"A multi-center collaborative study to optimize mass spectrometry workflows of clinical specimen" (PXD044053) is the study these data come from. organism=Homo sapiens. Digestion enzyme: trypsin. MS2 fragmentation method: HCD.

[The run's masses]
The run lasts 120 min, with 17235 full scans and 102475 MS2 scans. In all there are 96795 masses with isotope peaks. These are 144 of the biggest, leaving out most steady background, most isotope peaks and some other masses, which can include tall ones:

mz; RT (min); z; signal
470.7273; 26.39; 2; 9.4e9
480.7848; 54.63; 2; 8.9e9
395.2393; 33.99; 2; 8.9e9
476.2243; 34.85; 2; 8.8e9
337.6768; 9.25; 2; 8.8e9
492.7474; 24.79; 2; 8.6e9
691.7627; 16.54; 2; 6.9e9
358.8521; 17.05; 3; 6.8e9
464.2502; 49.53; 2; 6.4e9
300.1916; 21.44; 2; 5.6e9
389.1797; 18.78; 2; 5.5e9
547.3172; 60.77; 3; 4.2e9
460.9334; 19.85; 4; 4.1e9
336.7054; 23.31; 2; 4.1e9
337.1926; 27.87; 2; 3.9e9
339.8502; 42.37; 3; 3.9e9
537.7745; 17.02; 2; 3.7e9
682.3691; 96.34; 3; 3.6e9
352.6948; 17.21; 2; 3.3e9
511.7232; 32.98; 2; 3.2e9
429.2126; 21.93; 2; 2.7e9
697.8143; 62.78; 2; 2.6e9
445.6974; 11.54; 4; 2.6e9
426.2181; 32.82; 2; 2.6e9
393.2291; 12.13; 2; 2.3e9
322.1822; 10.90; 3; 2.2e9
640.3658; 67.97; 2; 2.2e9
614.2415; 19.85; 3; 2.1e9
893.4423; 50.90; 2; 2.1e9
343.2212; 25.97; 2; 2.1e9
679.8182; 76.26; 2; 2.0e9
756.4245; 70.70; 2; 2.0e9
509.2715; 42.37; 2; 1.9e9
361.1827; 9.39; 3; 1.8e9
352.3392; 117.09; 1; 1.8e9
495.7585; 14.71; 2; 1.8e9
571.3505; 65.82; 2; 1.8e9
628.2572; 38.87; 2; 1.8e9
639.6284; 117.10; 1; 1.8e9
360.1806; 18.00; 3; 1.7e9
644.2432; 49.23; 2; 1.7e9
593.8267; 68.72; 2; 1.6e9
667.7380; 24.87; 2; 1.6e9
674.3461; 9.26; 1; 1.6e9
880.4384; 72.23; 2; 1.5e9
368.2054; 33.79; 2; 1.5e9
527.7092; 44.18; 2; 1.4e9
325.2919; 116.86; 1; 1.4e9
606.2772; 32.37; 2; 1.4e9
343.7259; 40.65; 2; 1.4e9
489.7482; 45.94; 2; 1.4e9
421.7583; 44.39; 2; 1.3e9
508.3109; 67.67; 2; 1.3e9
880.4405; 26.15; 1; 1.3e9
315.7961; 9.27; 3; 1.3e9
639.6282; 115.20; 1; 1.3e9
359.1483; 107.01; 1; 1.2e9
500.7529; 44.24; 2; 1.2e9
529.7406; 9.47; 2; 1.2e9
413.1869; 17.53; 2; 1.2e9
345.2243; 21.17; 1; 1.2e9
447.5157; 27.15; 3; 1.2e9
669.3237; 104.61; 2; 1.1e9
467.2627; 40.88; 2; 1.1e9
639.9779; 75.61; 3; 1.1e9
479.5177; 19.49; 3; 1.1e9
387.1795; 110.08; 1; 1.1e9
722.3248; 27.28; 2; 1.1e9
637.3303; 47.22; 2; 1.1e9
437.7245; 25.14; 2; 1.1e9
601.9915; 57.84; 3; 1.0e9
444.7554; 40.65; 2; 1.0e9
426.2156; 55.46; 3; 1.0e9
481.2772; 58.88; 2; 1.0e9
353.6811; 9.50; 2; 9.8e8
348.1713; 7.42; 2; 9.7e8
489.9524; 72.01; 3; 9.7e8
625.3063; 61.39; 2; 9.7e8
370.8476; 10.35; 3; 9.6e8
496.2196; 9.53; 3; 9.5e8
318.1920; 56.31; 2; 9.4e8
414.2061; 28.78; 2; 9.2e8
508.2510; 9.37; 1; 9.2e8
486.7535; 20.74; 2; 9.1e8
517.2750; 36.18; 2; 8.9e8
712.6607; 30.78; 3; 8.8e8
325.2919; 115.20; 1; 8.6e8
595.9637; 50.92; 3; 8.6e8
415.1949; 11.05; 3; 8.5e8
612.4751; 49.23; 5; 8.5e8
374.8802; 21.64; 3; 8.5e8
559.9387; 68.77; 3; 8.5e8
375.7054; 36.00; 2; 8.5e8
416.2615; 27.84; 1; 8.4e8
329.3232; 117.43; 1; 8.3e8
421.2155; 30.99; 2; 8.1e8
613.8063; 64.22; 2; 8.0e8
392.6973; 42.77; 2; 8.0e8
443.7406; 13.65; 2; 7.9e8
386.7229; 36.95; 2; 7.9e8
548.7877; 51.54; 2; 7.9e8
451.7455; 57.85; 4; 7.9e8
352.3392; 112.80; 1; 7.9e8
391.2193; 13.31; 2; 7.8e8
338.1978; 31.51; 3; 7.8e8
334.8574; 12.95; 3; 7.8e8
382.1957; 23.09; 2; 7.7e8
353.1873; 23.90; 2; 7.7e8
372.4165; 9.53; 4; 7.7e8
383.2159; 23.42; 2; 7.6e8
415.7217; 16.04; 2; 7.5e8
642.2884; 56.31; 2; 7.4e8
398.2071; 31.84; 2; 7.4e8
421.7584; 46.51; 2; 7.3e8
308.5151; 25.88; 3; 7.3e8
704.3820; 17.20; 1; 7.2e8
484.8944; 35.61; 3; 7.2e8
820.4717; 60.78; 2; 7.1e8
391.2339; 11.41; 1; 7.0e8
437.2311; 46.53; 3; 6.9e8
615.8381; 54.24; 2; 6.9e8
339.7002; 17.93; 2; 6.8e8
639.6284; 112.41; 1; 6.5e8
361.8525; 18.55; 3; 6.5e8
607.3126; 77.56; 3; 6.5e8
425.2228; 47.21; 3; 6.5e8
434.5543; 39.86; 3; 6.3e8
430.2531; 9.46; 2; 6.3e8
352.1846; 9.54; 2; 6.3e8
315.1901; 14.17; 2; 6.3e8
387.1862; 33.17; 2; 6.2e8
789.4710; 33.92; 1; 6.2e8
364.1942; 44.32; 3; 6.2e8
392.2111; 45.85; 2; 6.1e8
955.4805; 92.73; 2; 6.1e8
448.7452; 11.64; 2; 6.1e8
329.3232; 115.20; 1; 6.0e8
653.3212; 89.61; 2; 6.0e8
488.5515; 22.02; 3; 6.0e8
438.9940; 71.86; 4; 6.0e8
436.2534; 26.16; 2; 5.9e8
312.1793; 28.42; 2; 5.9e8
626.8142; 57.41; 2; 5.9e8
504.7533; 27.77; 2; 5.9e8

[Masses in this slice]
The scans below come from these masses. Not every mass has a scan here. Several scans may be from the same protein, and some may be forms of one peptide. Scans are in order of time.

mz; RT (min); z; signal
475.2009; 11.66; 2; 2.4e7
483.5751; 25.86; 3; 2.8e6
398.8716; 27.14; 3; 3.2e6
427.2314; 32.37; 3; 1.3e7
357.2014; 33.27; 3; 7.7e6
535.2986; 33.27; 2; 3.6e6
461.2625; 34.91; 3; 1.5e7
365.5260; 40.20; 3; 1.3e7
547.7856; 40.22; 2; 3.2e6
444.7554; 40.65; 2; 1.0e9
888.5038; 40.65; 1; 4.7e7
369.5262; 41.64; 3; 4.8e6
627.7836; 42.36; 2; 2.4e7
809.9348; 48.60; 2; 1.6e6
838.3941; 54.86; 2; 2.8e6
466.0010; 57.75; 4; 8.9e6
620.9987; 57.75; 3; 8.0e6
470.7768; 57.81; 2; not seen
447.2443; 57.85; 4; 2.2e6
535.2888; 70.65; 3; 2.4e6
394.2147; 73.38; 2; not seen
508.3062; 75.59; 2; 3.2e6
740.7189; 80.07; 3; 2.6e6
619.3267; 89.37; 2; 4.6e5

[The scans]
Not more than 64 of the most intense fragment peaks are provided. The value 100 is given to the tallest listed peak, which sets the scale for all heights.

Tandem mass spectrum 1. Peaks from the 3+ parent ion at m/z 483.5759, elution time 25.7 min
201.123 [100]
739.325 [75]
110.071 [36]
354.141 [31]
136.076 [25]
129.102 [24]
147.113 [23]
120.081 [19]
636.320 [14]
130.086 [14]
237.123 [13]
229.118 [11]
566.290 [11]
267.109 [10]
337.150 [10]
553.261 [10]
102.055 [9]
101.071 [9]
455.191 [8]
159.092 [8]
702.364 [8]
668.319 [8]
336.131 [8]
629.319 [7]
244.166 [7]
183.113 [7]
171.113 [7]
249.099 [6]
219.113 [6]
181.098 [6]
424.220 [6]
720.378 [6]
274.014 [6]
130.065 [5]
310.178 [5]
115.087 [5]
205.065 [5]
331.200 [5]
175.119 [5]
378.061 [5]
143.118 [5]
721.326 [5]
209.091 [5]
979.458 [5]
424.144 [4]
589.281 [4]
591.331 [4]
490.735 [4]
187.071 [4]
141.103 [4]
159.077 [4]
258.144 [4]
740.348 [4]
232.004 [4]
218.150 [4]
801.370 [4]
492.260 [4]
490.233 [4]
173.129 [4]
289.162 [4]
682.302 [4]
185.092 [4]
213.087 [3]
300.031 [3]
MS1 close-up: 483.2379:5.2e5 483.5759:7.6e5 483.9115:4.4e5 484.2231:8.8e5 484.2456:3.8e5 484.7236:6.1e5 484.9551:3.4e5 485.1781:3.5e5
Candidates:
  LGM(ox)FNIQHC(cam)K(cam)K - 70%
Protein: Alpha-1-antitrypsin (SERPINA1, P01009), if the peptide is right
Fragment ions: 101.071 = Imm-Q | 110.071 = Imm-H | 120.081 = Imm-F | 129.102 = y_1-H2O | 130.086 = y_1-NH3 | 143.118 = a_2 | 147.113 = y_1 | 171.113 = b_2 | 492.260 = y_3 | 566.290 = y_8++ | 629.319 = y_4 | 636.320 = y_10-CH4SO++ | 668.319 = y_10++ | 740.348 = y_5-NH3

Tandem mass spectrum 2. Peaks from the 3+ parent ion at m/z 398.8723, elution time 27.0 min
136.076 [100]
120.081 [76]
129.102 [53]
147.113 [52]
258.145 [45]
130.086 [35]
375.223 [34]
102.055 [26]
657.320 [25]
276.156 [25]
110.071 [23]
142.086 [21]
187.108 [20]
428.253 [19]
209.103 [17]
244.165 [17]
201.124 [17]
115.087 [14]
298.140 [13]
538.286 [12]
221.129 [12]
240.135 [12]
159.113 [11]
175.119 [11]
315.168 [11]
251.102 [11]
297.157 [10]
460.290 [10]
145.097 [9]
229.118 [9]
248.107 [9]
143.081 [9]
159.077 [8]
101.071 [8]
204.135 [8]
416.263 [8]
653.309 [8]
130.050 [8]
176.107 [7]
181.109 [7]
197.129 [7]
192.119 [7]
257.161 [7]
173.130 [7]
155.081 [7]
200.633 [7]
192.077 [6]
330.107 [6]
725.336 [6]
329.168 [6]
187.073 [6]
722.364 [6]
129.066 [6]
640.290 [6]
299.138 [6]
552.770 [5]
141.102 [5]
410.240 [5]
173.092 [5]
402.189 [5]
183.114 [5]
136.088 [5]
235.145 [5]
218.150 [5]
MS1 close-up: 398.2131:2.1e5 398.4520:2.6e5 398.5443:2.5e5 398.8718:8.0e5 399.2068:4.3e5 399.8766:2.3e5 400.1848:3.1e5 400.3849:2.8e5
Candidates:
  K(cm)QINDYVEK - 75%
Protein: Alpha-1-antitrypsin (SERPINA1, P01009), if the peptide is right
Fragment ions: 101.071 = Imm-Q | 102.055 = Imm-E | 129.102 = y_1-H2O | 130.086 = y_1-NH3 | 136.076 = Imm-Y | 147.113 = y_1 | 159.113 = a_1 | 201.124 = internal-VE-CO | 229.118 = internal-VE | 258.145 = y_2-H2O | 276.156 = y_2 | 297.157 = b_2-H2O | 298.140 = b_2-NH3 | 315.168 = b_2 | 329.168 = b_5++ | 375.223 = y_3 | 402.189 = b_6-NH3++ | 410.240 = b_3-H2O | 428.253 = b_3 | 538.286 = y_4 | 640.290 = b_5-NH3 | 653.309 = y_5 | 657.320 = b_5

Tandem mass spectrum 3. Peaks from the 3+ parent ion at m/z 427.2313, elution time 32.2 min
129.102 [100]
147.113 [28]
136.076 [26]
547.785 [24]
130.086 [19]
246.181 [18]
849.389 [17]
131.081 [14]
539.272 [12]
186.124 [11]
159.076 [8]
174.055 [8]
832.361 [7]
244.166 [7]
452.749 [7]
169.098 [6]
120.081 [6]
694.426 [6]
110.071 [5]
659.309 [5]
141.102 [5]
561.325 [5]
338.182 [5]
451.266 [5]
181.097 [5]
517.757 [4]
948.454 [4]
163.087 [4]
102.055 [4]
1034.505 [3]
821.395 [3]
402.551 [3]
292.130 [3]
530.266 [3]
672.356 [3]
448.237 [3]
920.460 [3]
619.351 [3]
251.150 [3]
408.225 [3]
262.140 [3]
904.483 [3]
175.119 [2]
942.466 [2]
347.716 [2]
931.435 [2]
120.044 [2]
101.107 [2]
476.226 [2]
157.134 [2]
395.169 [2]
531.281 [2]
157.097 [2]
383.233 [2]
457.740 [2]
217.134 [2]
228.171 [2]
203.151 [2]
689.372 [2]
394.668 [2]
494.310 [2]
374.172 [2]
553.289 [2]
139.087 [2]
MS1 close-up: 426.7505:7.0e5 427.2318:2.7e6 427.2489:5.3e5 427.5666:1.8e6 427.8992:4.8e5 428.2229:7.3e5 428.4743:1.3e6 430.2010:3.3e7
Candidates:
  GKW(kyn)ERPFEVK - 90%
Protein: Alpha-1-antitrypsin (SERPINA1, P01009)
Fragment ions: 101.107 = Imm-K | 102.055 = Imm-E | 120.081 = Imm-F | 129.102 = y_1-H2O | 130.086 = y_1-NH3 | 147.113 = y_1 | 169.098 = b_2-NH3 | 186.124 = b_2 | 228.171 = y_2-H2O | 246.181 = y_2 | 374.172 = internal-PFE | 408.225 = y_9+++ | 452.749 = y_7++ | 476.226 = internal-W(kyn)ER | 517.757 = b_8++ | 539.272 = y_8-NH3++ | 547.785 = y_8++ | 619.351 = y_5 | 904.483 = y_7 | 1034.505 = b_8

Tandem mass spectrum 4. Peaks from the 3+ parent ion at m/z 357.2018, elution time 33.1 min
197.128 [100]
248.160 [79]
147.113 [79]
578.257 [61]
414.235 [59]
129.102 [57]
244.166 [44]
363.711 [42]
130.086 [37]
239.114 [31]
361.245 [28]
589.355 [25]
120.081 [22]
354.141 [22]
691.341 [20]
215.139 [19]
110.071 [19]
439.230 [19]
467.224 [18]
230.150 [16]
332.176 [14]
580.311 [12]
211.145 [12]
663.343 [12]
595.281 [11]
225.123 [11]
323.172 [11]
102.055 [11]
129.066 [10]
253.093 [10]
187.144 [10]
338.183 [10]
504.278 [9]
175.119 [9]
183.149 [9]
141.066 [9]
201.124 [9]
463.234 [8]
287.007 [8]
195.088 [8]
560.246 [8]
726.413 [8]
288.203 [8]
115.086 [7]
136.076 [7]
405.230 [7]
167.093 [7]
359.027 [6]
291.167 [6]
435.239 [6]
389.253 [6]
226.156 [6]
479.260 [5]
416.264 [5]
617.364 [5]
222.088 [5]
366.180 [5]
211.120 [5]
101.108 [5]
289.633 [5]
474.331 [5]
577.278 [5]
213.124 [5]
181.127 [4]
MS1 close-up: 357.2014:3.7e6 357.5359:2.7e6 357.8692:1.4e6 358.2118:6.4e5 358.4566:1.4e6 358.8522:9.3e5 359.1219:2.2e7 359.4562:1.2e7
Candidates:
  ELTHDIITK - 99%
Protein: Alpha-1-antitrypsin (SERPINA1, P01009)
Fragment ions: 101.108 = Imm-K | 102.055 = a_1 | 110.071 = Imm-H | 129.102 = y_1-H2O | 130.086 = y_1-NH3 | 147.113 = y_1 | 181.127 = y_3++ | 211.120 = internal-TH-CO | 215.139 = a_2 | 225.123 = b_2-H2O | 230.150 = y_2-H2O | 239.114 = internal-TH | 248.160 = y_2 | 253.093 = internal-HD | 289.633 = b_5-H2O++ | 354.141 = internal-THD | 361.245 = y_3 | 363.711 = y_6++ | 366.180 = internal-HDI | 405.230 = y_7-H2O++ | 414.235 = y_7++ | 463.234 = b_4-H2O | 467.224 = internal-LTHD | 474.331 = y_4 | 479.260 = internal-HDII | 578.257 = b_5-H2O | 589.355 = y_5 | 691.341 = b_6-H2O | 726.413 = y_6

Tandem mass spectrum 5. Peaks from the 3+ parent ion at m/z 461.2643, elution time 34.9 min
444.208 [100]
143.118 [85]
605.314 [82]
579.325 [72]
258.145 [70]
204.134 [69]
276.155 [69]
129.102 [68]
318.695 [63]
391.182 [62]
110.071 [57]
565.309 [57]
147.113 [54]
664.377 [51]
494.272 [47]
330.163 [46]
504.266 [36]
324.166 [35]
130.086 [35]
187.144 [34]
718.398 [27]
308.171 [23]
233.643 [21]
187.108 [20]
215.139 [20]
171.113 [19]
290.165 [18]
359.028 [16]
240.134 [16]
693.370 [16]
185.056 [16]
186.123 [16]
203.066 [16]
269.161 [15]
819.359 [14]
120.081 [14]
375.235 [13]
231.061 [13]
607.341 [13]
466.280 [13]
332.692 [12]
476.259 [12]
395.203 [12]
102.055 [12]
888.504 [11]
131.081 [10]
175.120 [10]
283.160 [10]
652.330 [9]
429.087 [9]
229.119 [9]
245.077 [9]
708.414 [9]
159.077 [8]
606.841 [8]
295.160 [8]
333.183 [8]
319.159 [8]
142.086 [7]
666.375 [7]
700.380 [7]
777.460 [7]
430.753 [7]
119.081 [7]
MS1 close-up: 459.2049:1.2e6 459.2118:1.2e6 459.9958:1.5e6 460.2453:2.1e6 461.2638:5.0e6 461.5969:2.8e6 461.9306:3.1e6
Candidates:
  AVHK(cm)AVLTIDEK - 75%
Protein: Alpha-1-antitrypsin (SERPINA1, P01009), if the peptide is right
Fragment ions: 102.055 = Imm-E | 110.071 = Imm-H | 129.102 = y_1-H2O | 130.086 = y_1-NH3 | 143.118 = a_2 | 147.113 = y_1 | 171.113 = b_2 | 187.144 = internal-LT-CO | 215.139 = internal-LT | 229.119 = internal-ID | 245.077 = internal-DE | 258.145 = y_2-H2O | 276.155 = y_2 | 283.160 = b_5++ | 308.171 = b_3 | 324.166 = internal-HK(cm) | 332.692 = b_6++ | 391.182 = y_3 | 395.203 = internal-HK(cm)A | 430.753 = b_8-H2O++ | 466.280 = a_4 | 476.259 = b_4-H2O | 494.272 = b_4 | 504.266 = y_4 | 565.309 = b_5 | 605.314 = y_5 | 664.377 = b_6 | 718.398 = y_6 | 777.460 = b_7 | 888.504 = y_8

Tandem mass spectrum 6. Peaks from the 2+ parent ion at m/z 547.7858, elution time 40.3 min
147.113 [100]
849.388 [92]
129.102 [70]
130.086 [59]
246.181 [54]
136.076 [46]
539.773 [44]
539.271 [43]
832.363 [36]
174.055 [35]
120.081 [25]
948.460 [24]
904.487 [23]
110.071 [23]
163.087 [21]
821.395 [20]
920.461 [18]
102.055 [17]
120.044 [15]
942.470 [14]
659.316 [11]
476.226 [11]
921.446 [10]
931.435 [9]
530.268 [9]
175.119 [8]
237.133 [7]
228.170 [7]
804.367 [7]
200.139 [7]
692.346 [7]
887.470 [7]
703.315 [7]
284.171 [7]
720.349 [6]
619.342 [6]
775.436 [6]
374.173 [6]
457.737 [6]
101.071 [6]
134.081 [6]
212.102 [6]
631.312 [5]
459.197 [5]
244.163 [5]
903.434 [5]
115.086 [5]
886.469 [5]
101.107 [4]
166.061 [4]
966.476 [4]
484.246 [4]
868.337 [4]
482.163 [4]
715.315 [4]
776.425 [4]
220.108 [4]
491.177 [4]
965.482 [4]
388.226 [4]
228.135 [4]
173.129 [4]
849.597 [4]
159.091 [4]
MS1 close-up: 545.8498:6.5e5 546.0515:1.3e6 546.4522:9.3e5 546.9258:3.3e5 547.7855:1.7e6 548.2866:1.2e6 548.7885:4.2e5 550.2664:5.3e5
Against scan 3, this peptide measures about 185.12 Da lighter. Shared peaks include scan 3's y_1, y_2, y_5 and y_7. Moved by the same mass: scan 3's b_8 to 849.388 (b_6 here).
Candidates:
  W(kyn)ERPFEVK - 90%
Protein: Alpha-1-antitrypsin (SERPINA1, P01009)
Fragment ions: 101.107 = Imm-K | 102.055 = Imm-E | 120.081 = Imm-F | 129.102 = y_1-H2O | 130.086 = y_1-NH3 | 147.113 = y_1 | 159.091 = Imm-W | 163.087 = a_1 | 228.170 = y_2-H2O | 246.181 = y_2 | 374.173 = internal-PFE | 388.226 = y_6++ | 459.197 = b_3-NH3 | 476.226 = b_3 | 539.271 = precursor-NH3++ | 539.773 = precursor-NH3++ iso1 | 619.342 = y_5 | 703.315 = b_5-NH3 | 720.349 = b_5 | 775.436 = y_6 | 821.395 = a_6 | 832.363 = b_6-NH3 | 849.388 = b_6 | 886.469 = y_7-H2O | 887.470 = y_7-NH3 | 904.487 = y_7 | 920.461 = a_7 | 931.435 = b_7-NH3 | 948.460 = b_7

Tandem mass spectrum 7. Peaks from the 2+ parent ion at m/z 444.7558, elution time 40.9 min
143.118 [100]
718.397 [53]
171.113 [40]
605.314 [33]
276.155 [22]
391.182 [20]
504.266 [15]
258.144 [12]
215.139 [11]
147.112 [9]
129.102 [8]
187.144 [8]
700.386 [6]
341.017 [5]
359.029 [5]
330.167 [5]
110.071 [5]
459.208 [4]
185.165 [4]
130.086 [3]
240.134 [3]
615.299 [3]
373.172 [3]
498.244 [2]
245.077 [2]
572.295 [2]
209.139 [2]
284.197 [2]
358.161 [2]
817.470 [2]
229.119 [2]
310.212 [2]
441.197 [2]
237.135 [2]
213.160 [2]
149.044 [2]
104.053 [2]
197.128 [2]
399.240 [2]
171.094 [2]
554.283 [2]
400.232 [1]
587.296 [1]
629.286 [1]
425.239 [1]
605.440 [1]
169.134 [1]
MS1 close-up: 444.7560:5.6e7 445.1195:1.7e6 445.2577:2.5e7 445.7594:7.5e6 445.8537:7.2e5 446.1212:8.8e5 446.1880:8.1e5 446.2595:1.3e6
Candidates:
  AVLTIDEK - 99%
Protein: Alpha-1-antitrypsin (SERPINA1, P01009) (or a close relative)
Fragment ions: 129.102 = y_1-H2O | 130.086 = y_1-NH3 | 143.118 = a_2 | 147.112 = y_1 | 171.113 = b_2 | 185.165 = internal-VL-CO | 187.144 = internal-LT-CO | 197.128 = internal-LT-H2O | 213.160 = internal-VL | 215.139 = internal-LT | 229.119 = internal-ID | 245.077 = internal-DE | 258.144 = y_2-H2O | 276.155 = y_2 | 284.197 = b_3 | 330.167 = internal-TID | 358.161 = internal-IDE | 373.172 = y_3-H2O | 391.182 = y_3 | 400.232 = y_7-H2O++ | 459.208 = internal-TIDE | 504.266 = y_4 | 605.314 = y_5 | 700.386 = y_6-H2O | 718.397 = y_6 | 817.470 = y_7

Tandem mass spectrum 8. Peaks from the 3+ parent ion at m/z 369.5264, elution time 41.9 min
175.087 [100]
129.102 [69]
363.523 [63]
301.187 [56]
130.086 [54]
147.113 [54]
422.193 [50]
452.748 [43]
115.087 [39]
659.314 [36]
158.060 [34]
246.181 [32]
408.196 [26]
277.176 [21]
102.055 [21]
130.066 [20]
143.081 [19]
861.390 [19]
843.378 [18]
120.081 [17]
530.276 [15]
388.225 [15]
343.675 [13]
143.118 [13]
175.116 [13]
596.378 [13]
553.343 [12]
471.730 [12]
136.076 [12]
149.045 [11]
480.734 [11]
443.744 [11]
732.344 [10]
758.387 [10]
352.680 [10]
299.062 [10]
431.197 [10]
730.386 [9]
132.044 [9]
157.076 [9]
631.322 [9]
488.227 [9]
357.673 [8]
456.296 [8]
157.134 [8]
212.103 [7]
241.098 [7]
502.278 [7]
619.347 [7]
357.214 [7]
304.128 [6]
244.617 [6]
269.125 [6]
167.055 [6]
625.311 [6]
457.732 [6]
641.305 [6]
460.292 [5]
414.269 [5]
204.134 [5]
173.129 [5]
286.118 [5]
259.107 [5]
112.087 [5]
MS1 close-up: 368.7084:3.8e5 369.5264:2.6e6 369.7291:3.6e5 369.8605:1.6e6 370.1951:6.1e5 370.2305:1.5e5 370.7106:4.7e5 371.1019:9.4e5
Compared with scan 6, the neutral mass is about 12.00 Da heavier. The peaks in common include scan 6's y_1, y_2, y_5 and y_6++. Shifted by that mass: scan 6's b_3 to 488.227, b_5 to 732.344, b_6 to 861.390.
Candidates:
  W(ox)ERPFEVK - 90%
Protein: Alpha-1-antitrypsin (SERPINA1, P01009)
Fragment ions: 102.055 = Imm-E | 112.087 = Imm-R-NH3 | 120.081 = Imm-F | 129.102 = y_1-H2O | 130.086 = y_1-NH3 | 147.113 = y_1 | 175.087 = a_1 | 244.617 = b_3++ | 246.181 = y_2 | 304.128 = a_2 | 357.214 = y_3-H2O | 357.673 = b_5-H2O++ | 363.523 = precursor-H2O+++ | 388.225 = y_6++ | 422.193 = b_6-H2O++ | 431.197 = b_6++ | 443.744 = y_7-H2O++ | 452.748 = y_7++ | 471.730 = b_7-H2O++ | 480.734 = b_7++ | 488.227 = b_3 | 530.276 = internal-ERPF | 619.347 = y_5 | 732.344 = b_5 | 843.378 = b_6-H2O | 861.390 = b_6

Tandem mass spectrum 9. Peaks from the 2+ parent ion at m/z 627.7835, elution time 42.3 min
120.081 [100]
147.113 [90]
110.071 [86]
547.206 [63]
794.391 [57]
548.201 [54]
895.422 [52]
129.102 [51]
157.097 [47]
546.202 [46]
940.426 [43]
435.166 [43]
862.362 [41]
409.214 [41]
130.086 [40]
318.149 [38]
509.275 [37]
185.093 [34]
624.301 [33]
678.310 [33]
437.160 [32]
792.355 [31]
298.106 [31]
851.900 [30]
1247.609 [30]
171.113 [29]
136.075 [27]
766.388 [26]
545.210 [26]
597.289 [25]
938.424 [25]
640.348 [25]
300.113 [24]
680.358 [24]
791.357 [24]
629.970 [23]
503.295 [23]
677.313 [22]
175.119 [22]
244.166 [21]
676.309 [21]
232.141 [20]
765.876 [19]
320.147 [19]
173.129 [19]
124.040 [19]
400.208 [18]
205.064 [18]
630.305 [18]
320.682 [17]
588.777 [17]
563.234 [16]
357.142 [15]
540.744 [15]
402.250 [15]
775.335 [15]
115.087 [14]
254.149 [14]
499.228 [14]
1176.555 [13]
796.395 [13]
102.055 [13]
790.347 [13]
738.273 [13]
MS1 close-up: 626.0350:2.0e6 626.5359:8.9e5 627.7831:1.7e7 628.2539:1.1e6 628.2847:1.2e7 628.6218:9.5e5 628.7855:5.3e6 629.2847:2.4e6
Candidates:
  LGM(ox)FNIQHC(triox)K - 90%
Protein: Alpha-1-antitrypsin (SERPINA1, P01009)
Fragment ions: 110.071 = Imm-H | 120.081 = Imm-F | 129.102 = y_1-H2O | 130.086 = y_1-NH3 | 147.113 = y_1 | 171.113 = b_2 | 254.149 = b_3-CH4SO | 298.106 = y_2 | 318.149 = b_3 | 435.166 = y_3 | 546.202 = y_4-NH3 | 676.309 = y_5 | 790.347 = y_6

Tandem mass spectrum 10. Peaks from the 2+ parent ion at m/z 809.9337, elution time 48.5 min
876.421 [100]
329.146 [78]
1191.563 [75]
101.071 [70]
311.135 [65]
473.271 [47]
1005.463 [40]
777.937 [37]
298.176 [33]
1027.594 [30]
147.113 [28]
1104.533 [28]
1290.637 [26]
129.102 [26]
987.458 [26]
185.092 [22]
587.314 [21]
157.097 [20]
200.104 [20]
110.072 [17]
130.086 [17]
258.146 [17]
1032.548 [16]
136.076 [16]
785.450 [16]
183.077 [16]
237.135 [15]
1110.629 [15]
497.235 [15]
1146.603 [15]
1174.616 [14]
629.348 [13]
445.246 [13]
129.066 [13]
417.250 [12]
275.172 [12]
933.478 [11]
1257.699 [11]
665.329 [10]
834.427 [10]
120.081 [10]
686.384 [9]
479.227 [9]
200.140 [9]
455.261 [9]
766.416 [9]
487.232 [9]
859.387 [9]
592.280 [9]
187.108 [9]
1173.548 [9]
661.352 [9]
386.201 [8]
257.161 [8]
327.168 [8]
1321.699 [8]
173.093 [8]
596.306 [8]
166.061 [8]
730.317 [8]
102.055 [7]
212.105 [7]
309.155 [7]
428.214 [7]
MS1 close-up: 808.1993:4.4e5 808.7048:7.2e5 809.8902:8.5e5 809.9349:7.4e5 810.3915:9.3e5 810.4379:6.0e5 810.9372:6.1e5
Candidates:
  SPLFM(ox)GK(cam)VVNPTQK - 75%
Protein: Alpha-1-antitrypsin (SERPINA1, P01009), if the peptide is right
Fragment ions: 101.071 = Imm-Q | 120.081 = Imm-F | 129.102 = y_1-H2O | 130.086 = y_1-NH3 | 147.113 = y_1 | 157.097 = a_2 | 185.092 = b_2 | 257.161 = y_2-H2O | 258.146 = y_2-NH3 | 275.172 = y_2 | 298.176 = b_3 | 309.155 = internal-PTQ-H2O | 327.168 = internal-PTQ | 417.250 = a_4 | 445.246 = b_4 | 455.261 = y_4-H2O | 473.271 = y_4 | 587.314 = y_5 | 592.280 = b_5 | 629.348 = y_11-CH4SO++ | 661.352 = y_11++ | 686.384 = y_6 | 766.416 = y_13++ | 777.937 = precursor-CH4SO++ | 785.450 = y_7 | 834.427 = b_7 | 933.478 = b_8 | 1027.594 = y_9 | 1032.548 = b_9 | 1110.629 = y_10-CH4SO | 1146.603 = b_10 | 1174.616 = y_10 | 1257.699 = y_11-CH4SO | 1321.699 = y_11

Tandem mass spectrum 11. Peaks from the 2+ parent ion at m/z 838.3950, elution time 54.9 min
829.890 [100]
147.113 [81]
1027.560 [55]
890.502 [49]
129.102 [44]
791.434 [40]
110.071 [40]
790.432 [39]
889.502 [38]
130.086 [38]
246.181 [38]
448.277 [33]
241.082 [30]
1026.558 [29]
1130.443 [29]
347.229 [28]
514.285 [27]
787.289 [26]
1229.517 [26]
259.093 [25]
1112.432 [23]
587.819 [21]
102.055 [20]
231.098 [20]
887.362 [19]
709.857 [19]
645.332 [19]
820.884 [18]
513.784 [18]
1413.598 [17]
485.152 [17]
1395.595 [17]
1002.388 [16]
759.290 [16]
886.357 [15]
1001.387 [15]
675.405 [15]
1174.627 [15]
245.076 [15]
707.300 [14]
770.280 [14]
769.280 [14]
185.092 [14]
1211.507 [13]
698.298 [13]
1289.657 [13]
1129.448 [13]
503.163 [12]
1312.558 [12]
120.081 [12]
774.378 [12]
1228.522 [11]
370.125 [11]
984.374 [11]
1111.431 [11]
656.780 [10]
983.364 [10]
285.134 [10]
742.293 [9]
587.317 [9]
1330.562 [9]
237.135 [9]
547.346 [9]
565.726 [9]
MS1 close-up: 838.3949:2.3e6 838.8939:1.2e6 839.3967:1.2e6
Candidates:
  EEEDFHVDQVTTVK - 99%
Protein: Alpha-1-antitrypsin (SERPINA1, P01009)
Fragment ions: 102.055 = a_1 | 110.071 = Imm-H | 120.081 = Imm-F | 129.102 = y_1-H2O | 130.086 = y_1-NH3 | 147.113 = y_1 | 231.098 = a_2 | 237.135 = internal-HV | 241.082 = b_2-H2O | 245.076 = internal-ED | 246.181 = y_2 | 259.093 = b_2 | 285.134 = internal-FH | 347.229 = y_3 | 370.125 = b_3-H2O | 448.277 = y_4 | 485.152 = b_4-H2O | 503.163 = b_4 | 513.784 = y_9++ | 547.346 = y_5 | 587.317 = y_10++ | 675.405 = y_6 | 707.300 = b_12-NH3++ | 769.280 = b_6-H2O | 787.289 = b_6 | 790.432 = y_7 | 886.357 = b_7 | 889.502 = y_8 | 1001.387 = b_8 | 1002.388 = b_8 iso1 | 1026.558 = y_9 | 1111.431 = b_9-H2O | 1129.448 = b_9 | 1228.522 = b_10

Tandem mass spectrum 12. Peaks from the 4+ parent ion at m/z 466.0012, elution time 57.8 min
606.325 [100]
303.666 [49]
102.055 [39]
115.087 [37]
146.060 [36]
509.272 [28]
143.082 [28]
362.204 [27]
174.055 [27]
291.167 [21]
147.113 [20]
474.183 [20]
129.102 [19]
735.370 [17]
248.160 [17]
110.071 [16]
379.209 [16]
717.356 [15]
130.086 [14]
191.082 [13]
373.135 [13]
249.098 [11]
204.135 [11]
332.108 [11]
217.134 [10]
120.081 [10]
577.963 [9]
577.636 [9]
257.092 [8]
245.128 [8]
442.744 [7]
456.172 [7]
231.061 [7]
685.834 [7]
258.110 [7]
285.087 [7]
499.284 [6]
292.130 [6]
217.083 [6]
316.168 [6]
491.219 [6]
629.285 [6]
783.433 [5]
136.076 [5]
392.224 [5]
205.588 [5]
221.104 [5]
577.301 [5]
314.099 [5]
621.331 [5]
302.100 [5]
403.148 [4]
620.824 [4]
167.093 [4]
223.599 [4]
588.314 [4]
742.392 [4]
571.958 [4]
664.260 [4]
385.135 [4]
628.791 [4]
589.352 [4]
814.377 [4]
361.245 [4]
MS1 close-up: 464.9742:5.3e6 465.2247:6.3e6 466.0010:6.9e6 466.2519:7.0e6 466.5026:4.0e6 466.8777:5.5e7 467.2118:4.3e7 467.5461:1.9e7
Compared with scan 4, this peptide measures about 791.39 Da heavier. Recurring here: that scan's y_1, y_2, y_3 and y_5.
Candidates:
  LQHLENELTH(cam)DIITK - 85%
Protein: Alpha-1-antitrypsin (SERPINA1, P01009)
Fragment ions: 102.055 = Imm-E | 110.071 = Imm-H | 129.102 = y_1-H2O | 130.086 = y_1-NH3 | 147.113 = y_1 | 248.160 = y_2 | 361.245 = y_3 | 379.209 = b_3 | 392.224 = y_6++ | 442.744 = y_7++ | 499.284 = y_8++ | 589.352 = y_5 | 620.824 = y_10++ | 621.331 = b_5 | 717.356 = b_6-H2O | 735.370 = b_6 | 783.433 = y_6

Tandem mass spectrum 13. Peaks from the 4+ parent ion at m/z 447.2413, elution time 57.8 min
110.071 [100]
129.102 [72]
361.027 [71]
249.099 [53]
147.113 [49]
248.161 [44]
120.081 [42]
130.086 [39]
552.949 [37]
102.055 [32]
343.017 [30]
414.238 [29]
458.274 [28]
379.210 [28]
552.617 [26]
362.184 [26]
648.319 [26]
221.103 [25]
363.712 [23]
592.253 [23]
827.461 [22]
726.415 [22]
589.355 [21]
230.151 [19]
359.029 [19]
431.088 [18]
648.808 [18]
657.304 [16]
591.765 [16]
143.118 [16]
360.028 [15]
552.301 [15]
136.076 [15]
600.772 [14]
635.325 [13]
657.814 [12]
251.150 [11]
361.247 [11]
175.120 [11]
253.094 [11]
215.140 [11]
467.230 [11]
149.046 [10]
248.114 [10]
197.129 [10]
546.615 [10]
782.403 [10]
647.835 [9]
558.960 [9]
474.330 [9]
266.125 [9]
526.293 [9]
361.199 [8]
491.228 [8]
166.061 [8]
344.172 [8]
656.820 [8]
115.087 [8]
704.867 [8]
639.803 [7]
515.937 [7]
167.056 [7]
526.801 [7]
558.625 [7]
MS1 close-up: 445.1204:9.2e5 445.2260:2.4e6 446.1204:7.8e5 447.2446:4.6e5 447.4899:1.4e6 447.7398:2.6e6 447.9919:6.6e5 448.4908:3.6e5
Relative to scan 12, the neutral mass is about 75.04 Da lighter. Recurring here: that scan's b_3, y_1, y_2, y_3 and y_5.
Candidates:
  LQHLENE(-h2o)LTHDIITK - 75%
  LQHLE(-h2o)NELTHDIITK - 10%
Protein: Alpha-1-antitrypsin (SERPINA1, P01009)
Fragment ions (best match): 102.055 = Imm-E | 110.071 = Imm-H | 129.102 = y_1-H2O | 130.086 = y_1-NH3 | 147.113 = y_1 | 230.151 = y_2-H2O | 248.161 = y_2 | 361.199 = b_3-H2O | 361.247 = y_3 | 362.184 = b_3-NH3 | 363.712 = y_6++ | 379.210 = b_3 | 414.238 = y_7++ | 474.330 = y_4 | 526.293 = y_9++ | 589.355 = y_5 | 647.835 = y_11++ | 656.820 = b_11++ | 726.415 = y_6 | 827.461 = y_7

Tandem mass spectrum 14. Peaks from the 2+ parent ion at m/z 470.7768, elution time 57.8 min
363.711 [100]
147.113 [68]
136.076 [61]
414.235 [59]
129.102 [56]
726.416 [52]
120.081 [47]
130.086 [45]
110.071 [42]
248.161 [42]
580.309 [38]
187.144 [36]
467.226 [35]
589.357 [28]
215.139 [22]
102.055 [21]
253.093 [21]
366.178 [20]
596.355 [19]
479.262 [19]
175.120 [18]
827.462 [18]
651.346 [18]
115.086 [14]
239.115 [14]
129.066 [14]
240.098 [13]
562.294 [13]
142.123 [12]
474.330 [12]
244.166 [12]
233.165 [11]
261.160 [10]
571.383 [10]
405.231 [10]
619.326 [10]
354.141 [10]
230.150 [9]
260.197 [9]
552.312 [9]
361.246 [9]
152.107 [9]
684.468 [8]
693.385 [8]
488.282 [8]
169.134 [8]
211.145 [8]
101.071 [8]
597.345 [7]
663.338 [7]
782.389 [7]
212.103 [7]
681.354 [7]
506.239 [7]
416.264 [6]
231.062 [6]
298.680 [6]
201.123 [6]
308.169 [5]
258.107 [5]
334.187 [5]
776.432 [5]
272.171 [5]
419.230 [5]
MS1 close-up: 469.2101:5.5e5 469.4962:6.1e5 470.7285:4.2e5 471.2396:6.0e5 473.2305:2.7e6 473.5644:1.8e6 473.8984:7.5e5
Relative to scan 4, this peptide measures about 129.04 Da lighter. The peaks in common include that scan's y_1, y_2, y_3, y_4, y_5, y_6, y_6++ and y_7++.
Candidates:
  LTHDIITK - 99%
Protein: Alpha-1-antitrypsin (SERPINA1, P01009)
Fragment ions: 110.071 = Imm-H | 129.102 = y_1-H2O | 130.086 = y_1-NH3 | 147.113 = y_1 | 187.144 = a_2 | 215.139 = b_2 | 230.150 = y_2-H2O | 239.115 = internal-TH | 248.161 = y_2 | 253.093 = internal-HD | 334.187 = b_3-H2O | 354.141 = internal-THD | 361.246 = y_3 | 363.711 = y_6++ | 366.178 = internal-HDI | 405.231 = y_7-H2O++ | 414.235 = y_7++ | 467.226 = b_4 | 474.330 = y_4 | 479.262 = internal-HDII | 552.312 = a_5 | 562.294 = b_5-H2O | 580.309 = b_5 | 589.357 = y_5 | 726.416 = y_6 | 776.432 = b_7-H2O | 827.462 = y_7

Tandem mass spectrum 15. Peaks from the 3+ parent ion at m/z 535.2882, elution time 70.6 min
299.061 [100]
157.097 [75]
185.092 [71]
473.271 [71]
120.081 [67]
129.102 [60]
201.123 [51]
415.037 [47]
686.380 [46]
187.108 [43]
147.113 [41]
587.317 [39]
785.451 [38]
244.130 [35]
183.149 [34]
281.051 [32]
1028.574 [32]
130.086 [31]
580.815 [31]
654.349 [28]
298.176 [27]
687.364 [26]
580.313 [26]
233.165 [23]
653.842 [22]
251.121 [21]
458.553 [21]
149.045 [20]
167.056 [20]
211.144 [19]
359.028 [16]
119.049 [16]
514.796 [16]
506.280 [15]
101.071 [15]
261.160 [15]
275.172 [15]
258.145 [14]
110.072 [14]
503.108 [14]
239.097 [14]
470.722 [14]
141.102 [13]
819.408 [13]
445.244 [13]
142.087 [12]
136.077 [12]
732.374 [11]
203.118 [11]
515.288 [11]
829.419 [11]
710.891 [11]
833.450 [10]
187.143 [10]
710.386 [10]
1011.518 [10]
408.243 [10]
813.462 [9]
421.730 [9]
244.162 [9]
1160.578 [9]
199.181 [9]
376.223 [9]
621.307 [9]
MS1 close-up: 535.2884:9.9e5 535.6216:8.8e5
Candidates:
  SPLFMGK(cm)VVNPTQK - 75%
Protein: Alpha-1-antitrypsin (SERPINA1, P01009), if the peptide is right
Fragment ions: 101.071 = Imm-Q | 120.081 = Imm-F | 129.102 = y_1-H2O | 130.086 = y_1-NH3 | 147.113 = y_1 | 157.097 = a_2 | 183.149 = internal-PL-CO | 185.092 = b_2 | 211.144 = internal-PL | 233.165 = internal-LF-CO | 244.130 = internal-GK(cm) | 258.145 = y_2-NH3 | 261.160 = internal-LF | 275.172 = y_2 | 298.176 = b_3 | 376.223 = y_3 | 445.244 = b_4 | 473.271 = y_4 | 506.280 = y_9-NH3++ | 514.796 = y_9++ | 580.313 = y_10++ | 580.815 = y_10++ iso1 | 587.317 = y_5 | 653.842 = y_11++ | 654.349 = y_11++ iso1 | 686.380 = y_6 | 710.386 = y_12++ | 710.891 = y_12++ iso1 | 732.374 = internal-PLFMGK(cm) | 785.451 = y_7 | 819.408 = b_7 | 1028.574 = y_9

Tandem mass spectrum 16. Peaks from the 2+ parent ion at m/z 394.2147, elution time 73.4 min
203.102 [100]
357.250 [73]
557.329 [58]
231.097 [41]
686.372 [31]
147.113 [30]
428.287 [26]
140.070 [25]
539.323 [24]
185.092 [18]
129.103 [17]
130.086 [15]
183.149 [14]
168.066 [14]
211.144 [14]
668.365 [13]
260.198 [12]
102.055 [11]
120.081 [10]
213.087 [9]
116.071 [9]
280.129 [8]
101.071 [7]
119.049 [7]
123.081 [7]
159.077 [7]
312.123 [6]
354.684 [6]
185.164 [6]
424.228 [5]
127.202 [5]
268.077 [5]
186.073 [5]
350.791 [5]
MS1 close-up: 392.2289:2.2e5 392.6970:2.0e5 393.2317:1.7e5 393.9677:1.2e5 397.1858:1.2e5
Candidates:
  TEEAPLK - 99%
Protein: Alpha-1-antitrypsin (SERPINA1, P01009)
Fragment ions: 102.055 = Imm-E | 129.103 = y_1-H2O | 130.086 = y_1-NH3 | 147.113 = y_1 | 183.149 = internal-PL-CO | 203.102 = a_2 | 211.144 = internal-PL | 213.087 = b_2-H2O | 231.097 = b_2 | 260.198 = y_2 | 357.250 = y_3 | 428.287 = y_4 | 539.323 = y_5-H2O | 557.329 = y_5 | 668.365 = y_6-H2O | 686.372 = y_6

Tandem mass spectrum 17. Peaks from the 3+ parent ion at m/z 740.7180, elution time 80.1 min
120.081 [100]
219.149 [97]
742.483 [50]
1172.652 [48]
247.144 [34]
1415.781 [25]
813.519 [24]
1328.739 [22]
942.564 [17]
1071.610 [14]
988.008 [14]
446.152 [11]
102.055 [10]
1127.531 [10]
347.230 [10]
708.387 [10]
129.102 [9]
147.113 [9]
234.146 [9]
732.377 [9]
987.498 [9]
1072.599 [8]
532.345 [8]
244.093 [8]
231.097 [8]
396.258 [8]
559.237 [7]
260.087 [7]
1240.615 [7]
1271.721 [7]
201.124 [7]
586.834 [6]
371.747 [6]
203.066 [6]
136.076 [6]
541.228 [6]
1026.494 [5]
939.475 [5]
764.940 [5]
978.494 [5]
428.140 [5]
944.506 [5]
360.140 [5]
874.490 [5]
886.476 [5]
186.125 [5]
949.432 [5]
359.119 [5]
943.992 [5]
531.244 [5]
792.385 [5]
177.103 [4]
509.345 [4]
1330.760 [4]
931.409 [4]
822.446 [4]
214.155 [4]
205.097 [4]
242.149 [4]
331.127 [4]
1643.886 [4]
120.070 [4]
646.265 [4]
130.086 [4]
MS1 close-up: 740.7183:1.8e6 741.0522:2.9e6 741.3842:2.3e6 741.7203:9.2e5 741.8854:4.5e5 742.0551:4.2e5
Candidates:
  VFSNGADLSGVTEEAPLK(cm)LSK - 25%
Protein: Alpha-1-antitrypsin (SERPINA1, P01009), if the peptide is right
Fragment ions: 102.055 = Imm-E | 120.081 = Imm-F | 129.102 = y_1-H2O | 130.086 = y_1-NH3 | 147.113 = y_1 | 219.149 = a_2 | 234.146 = y_2 | 244.093 = internal-GAD | 247.144 = b_2 | 347.230 = y_3 | 360.140 = internal-TEE | 931.409 = b_10-NH3 | 943.992 = y_18++ | 978.494 = y_19-H2O++ | 987.498 = y_19++ | 988.008 = y_19++ iso1 | 1072.599 = y_9

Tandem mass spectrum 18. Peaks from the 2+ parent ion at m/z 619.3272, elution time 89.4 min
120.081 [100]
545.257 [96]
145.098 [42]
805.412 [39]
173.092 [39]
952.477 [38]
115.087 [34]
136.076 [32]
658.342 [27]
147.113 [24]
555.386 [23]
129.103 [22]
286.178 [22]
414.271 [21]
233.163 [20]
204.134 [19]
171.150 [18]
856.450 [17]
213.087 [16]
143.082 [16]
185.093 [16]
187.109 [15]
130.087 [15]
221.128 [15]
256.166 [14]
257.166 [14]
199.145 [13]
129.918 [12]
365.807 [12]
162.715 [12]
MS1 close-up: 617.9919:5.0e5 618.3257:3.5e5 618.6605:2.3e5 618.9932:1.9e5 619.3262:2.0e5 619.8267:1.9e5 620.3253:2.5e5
Candidates:
  TAIFFLPDEGK - 99%
Protein: Alpha-1-antitrypsin (SERPINA1, P01009)
Fragment ions: 120.081 = Imm-F | 129.103 = y_1-H2O | 130.087 = y_1-NH3 | 145.098 = a_2 | 147.113 = y_1 | 173.092 = b_2 | 185.093 = internal-PD-CO | 187.109 = y_2-NH3 | 204.134 = y_2 | 213.087 = internal-PD | 286.178 = b_3 | 545.257 = y_5 | 658.342 = y_6 | 805.412 = y_7 | 952.477 = y_8

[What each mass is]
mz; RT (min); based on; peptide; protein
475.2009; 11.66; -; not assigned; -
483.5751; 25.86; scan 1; LGM(ox)FNIQHC(cam)K(cam)K (uncertain); SERPINA1, if the peptide is right
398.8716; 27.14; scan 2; K(cm)QINDYVEK (uncertain); SERPINA1, if the peptide is right
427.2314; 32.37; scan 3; GKW(kyn)ERPFEVK; SERPINA1
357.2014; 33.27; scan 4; ELTHDIITK; SERPINA1
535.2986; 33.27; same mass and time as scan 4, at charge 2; ELTHDIITK; SERPINA1
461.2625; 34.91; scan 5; AVHK(cm)AVLTIDEK (uncertain); SERPINA1, if the peptide is right
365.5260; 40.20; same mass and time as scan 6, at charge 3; W(kyn)ERPFEVK; SERPINA1
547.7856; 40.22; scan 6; W(kyn)ERPFEVK; SERPINA1
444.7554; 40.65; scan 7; AVLTIDEK; SERPINA1 (or a close relative)
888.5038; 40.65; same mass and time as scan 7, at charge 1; AVLTIDEK; SERPINA1 (or a close relative)
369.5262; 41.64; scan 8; W(ox)ERPFEVK; SERPINA1
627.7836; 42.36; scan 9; LGM(ox)FNIQHC(triox)K; SERPINA1
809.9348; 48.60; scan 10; SPLFM(ox)GK(cam)VVNPTQK (uncertain); SERPINA1, if the peptide is right
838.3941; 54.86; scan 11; EEEDFHVDQVTTVK; SERPINA1
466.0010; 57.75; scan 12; LQHLENELTH(cam)DIITK; SERPINA1
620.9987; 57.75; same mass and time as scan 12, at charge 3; LQHLENELTH(cam)DIITK; SERPINA1
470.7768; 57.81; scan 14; LTHDIITK; SERPINA1
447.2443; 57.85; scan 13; LQHLENE(-h2o)LTHDIITK (site uncertain); SERPINA1
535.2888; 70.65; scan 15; SPLFMGK(cm)VVNPTQK (uncertain); SERPINA1, if the peptide is right
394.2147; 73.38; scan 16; TEEAPLK; SERPINA1
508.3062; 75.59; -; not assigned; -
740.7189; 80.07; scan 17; VFSNGADLSGVTEEAPLK(cm)LSK (only a guess); SERPINA1, if the peptide is right
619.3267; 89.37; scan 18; TAIFFLPDEGK; SERPINA1

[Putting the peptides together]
- Scans 3, 4, 6, 7, 8, 9, 11, 12, 13, 14, 16 and 18: 10 peptides of Alpha-1-antitrypsin (SERPINA1, P01009). These scans cover residues 216-225, 228-241, 248-257, 273-298, 346-352 and 360-367 of its 418 residues. 1 of the peptides could also come from a close relative. Scans 1, 2, 5, 10, 15 and 17 may belong here too.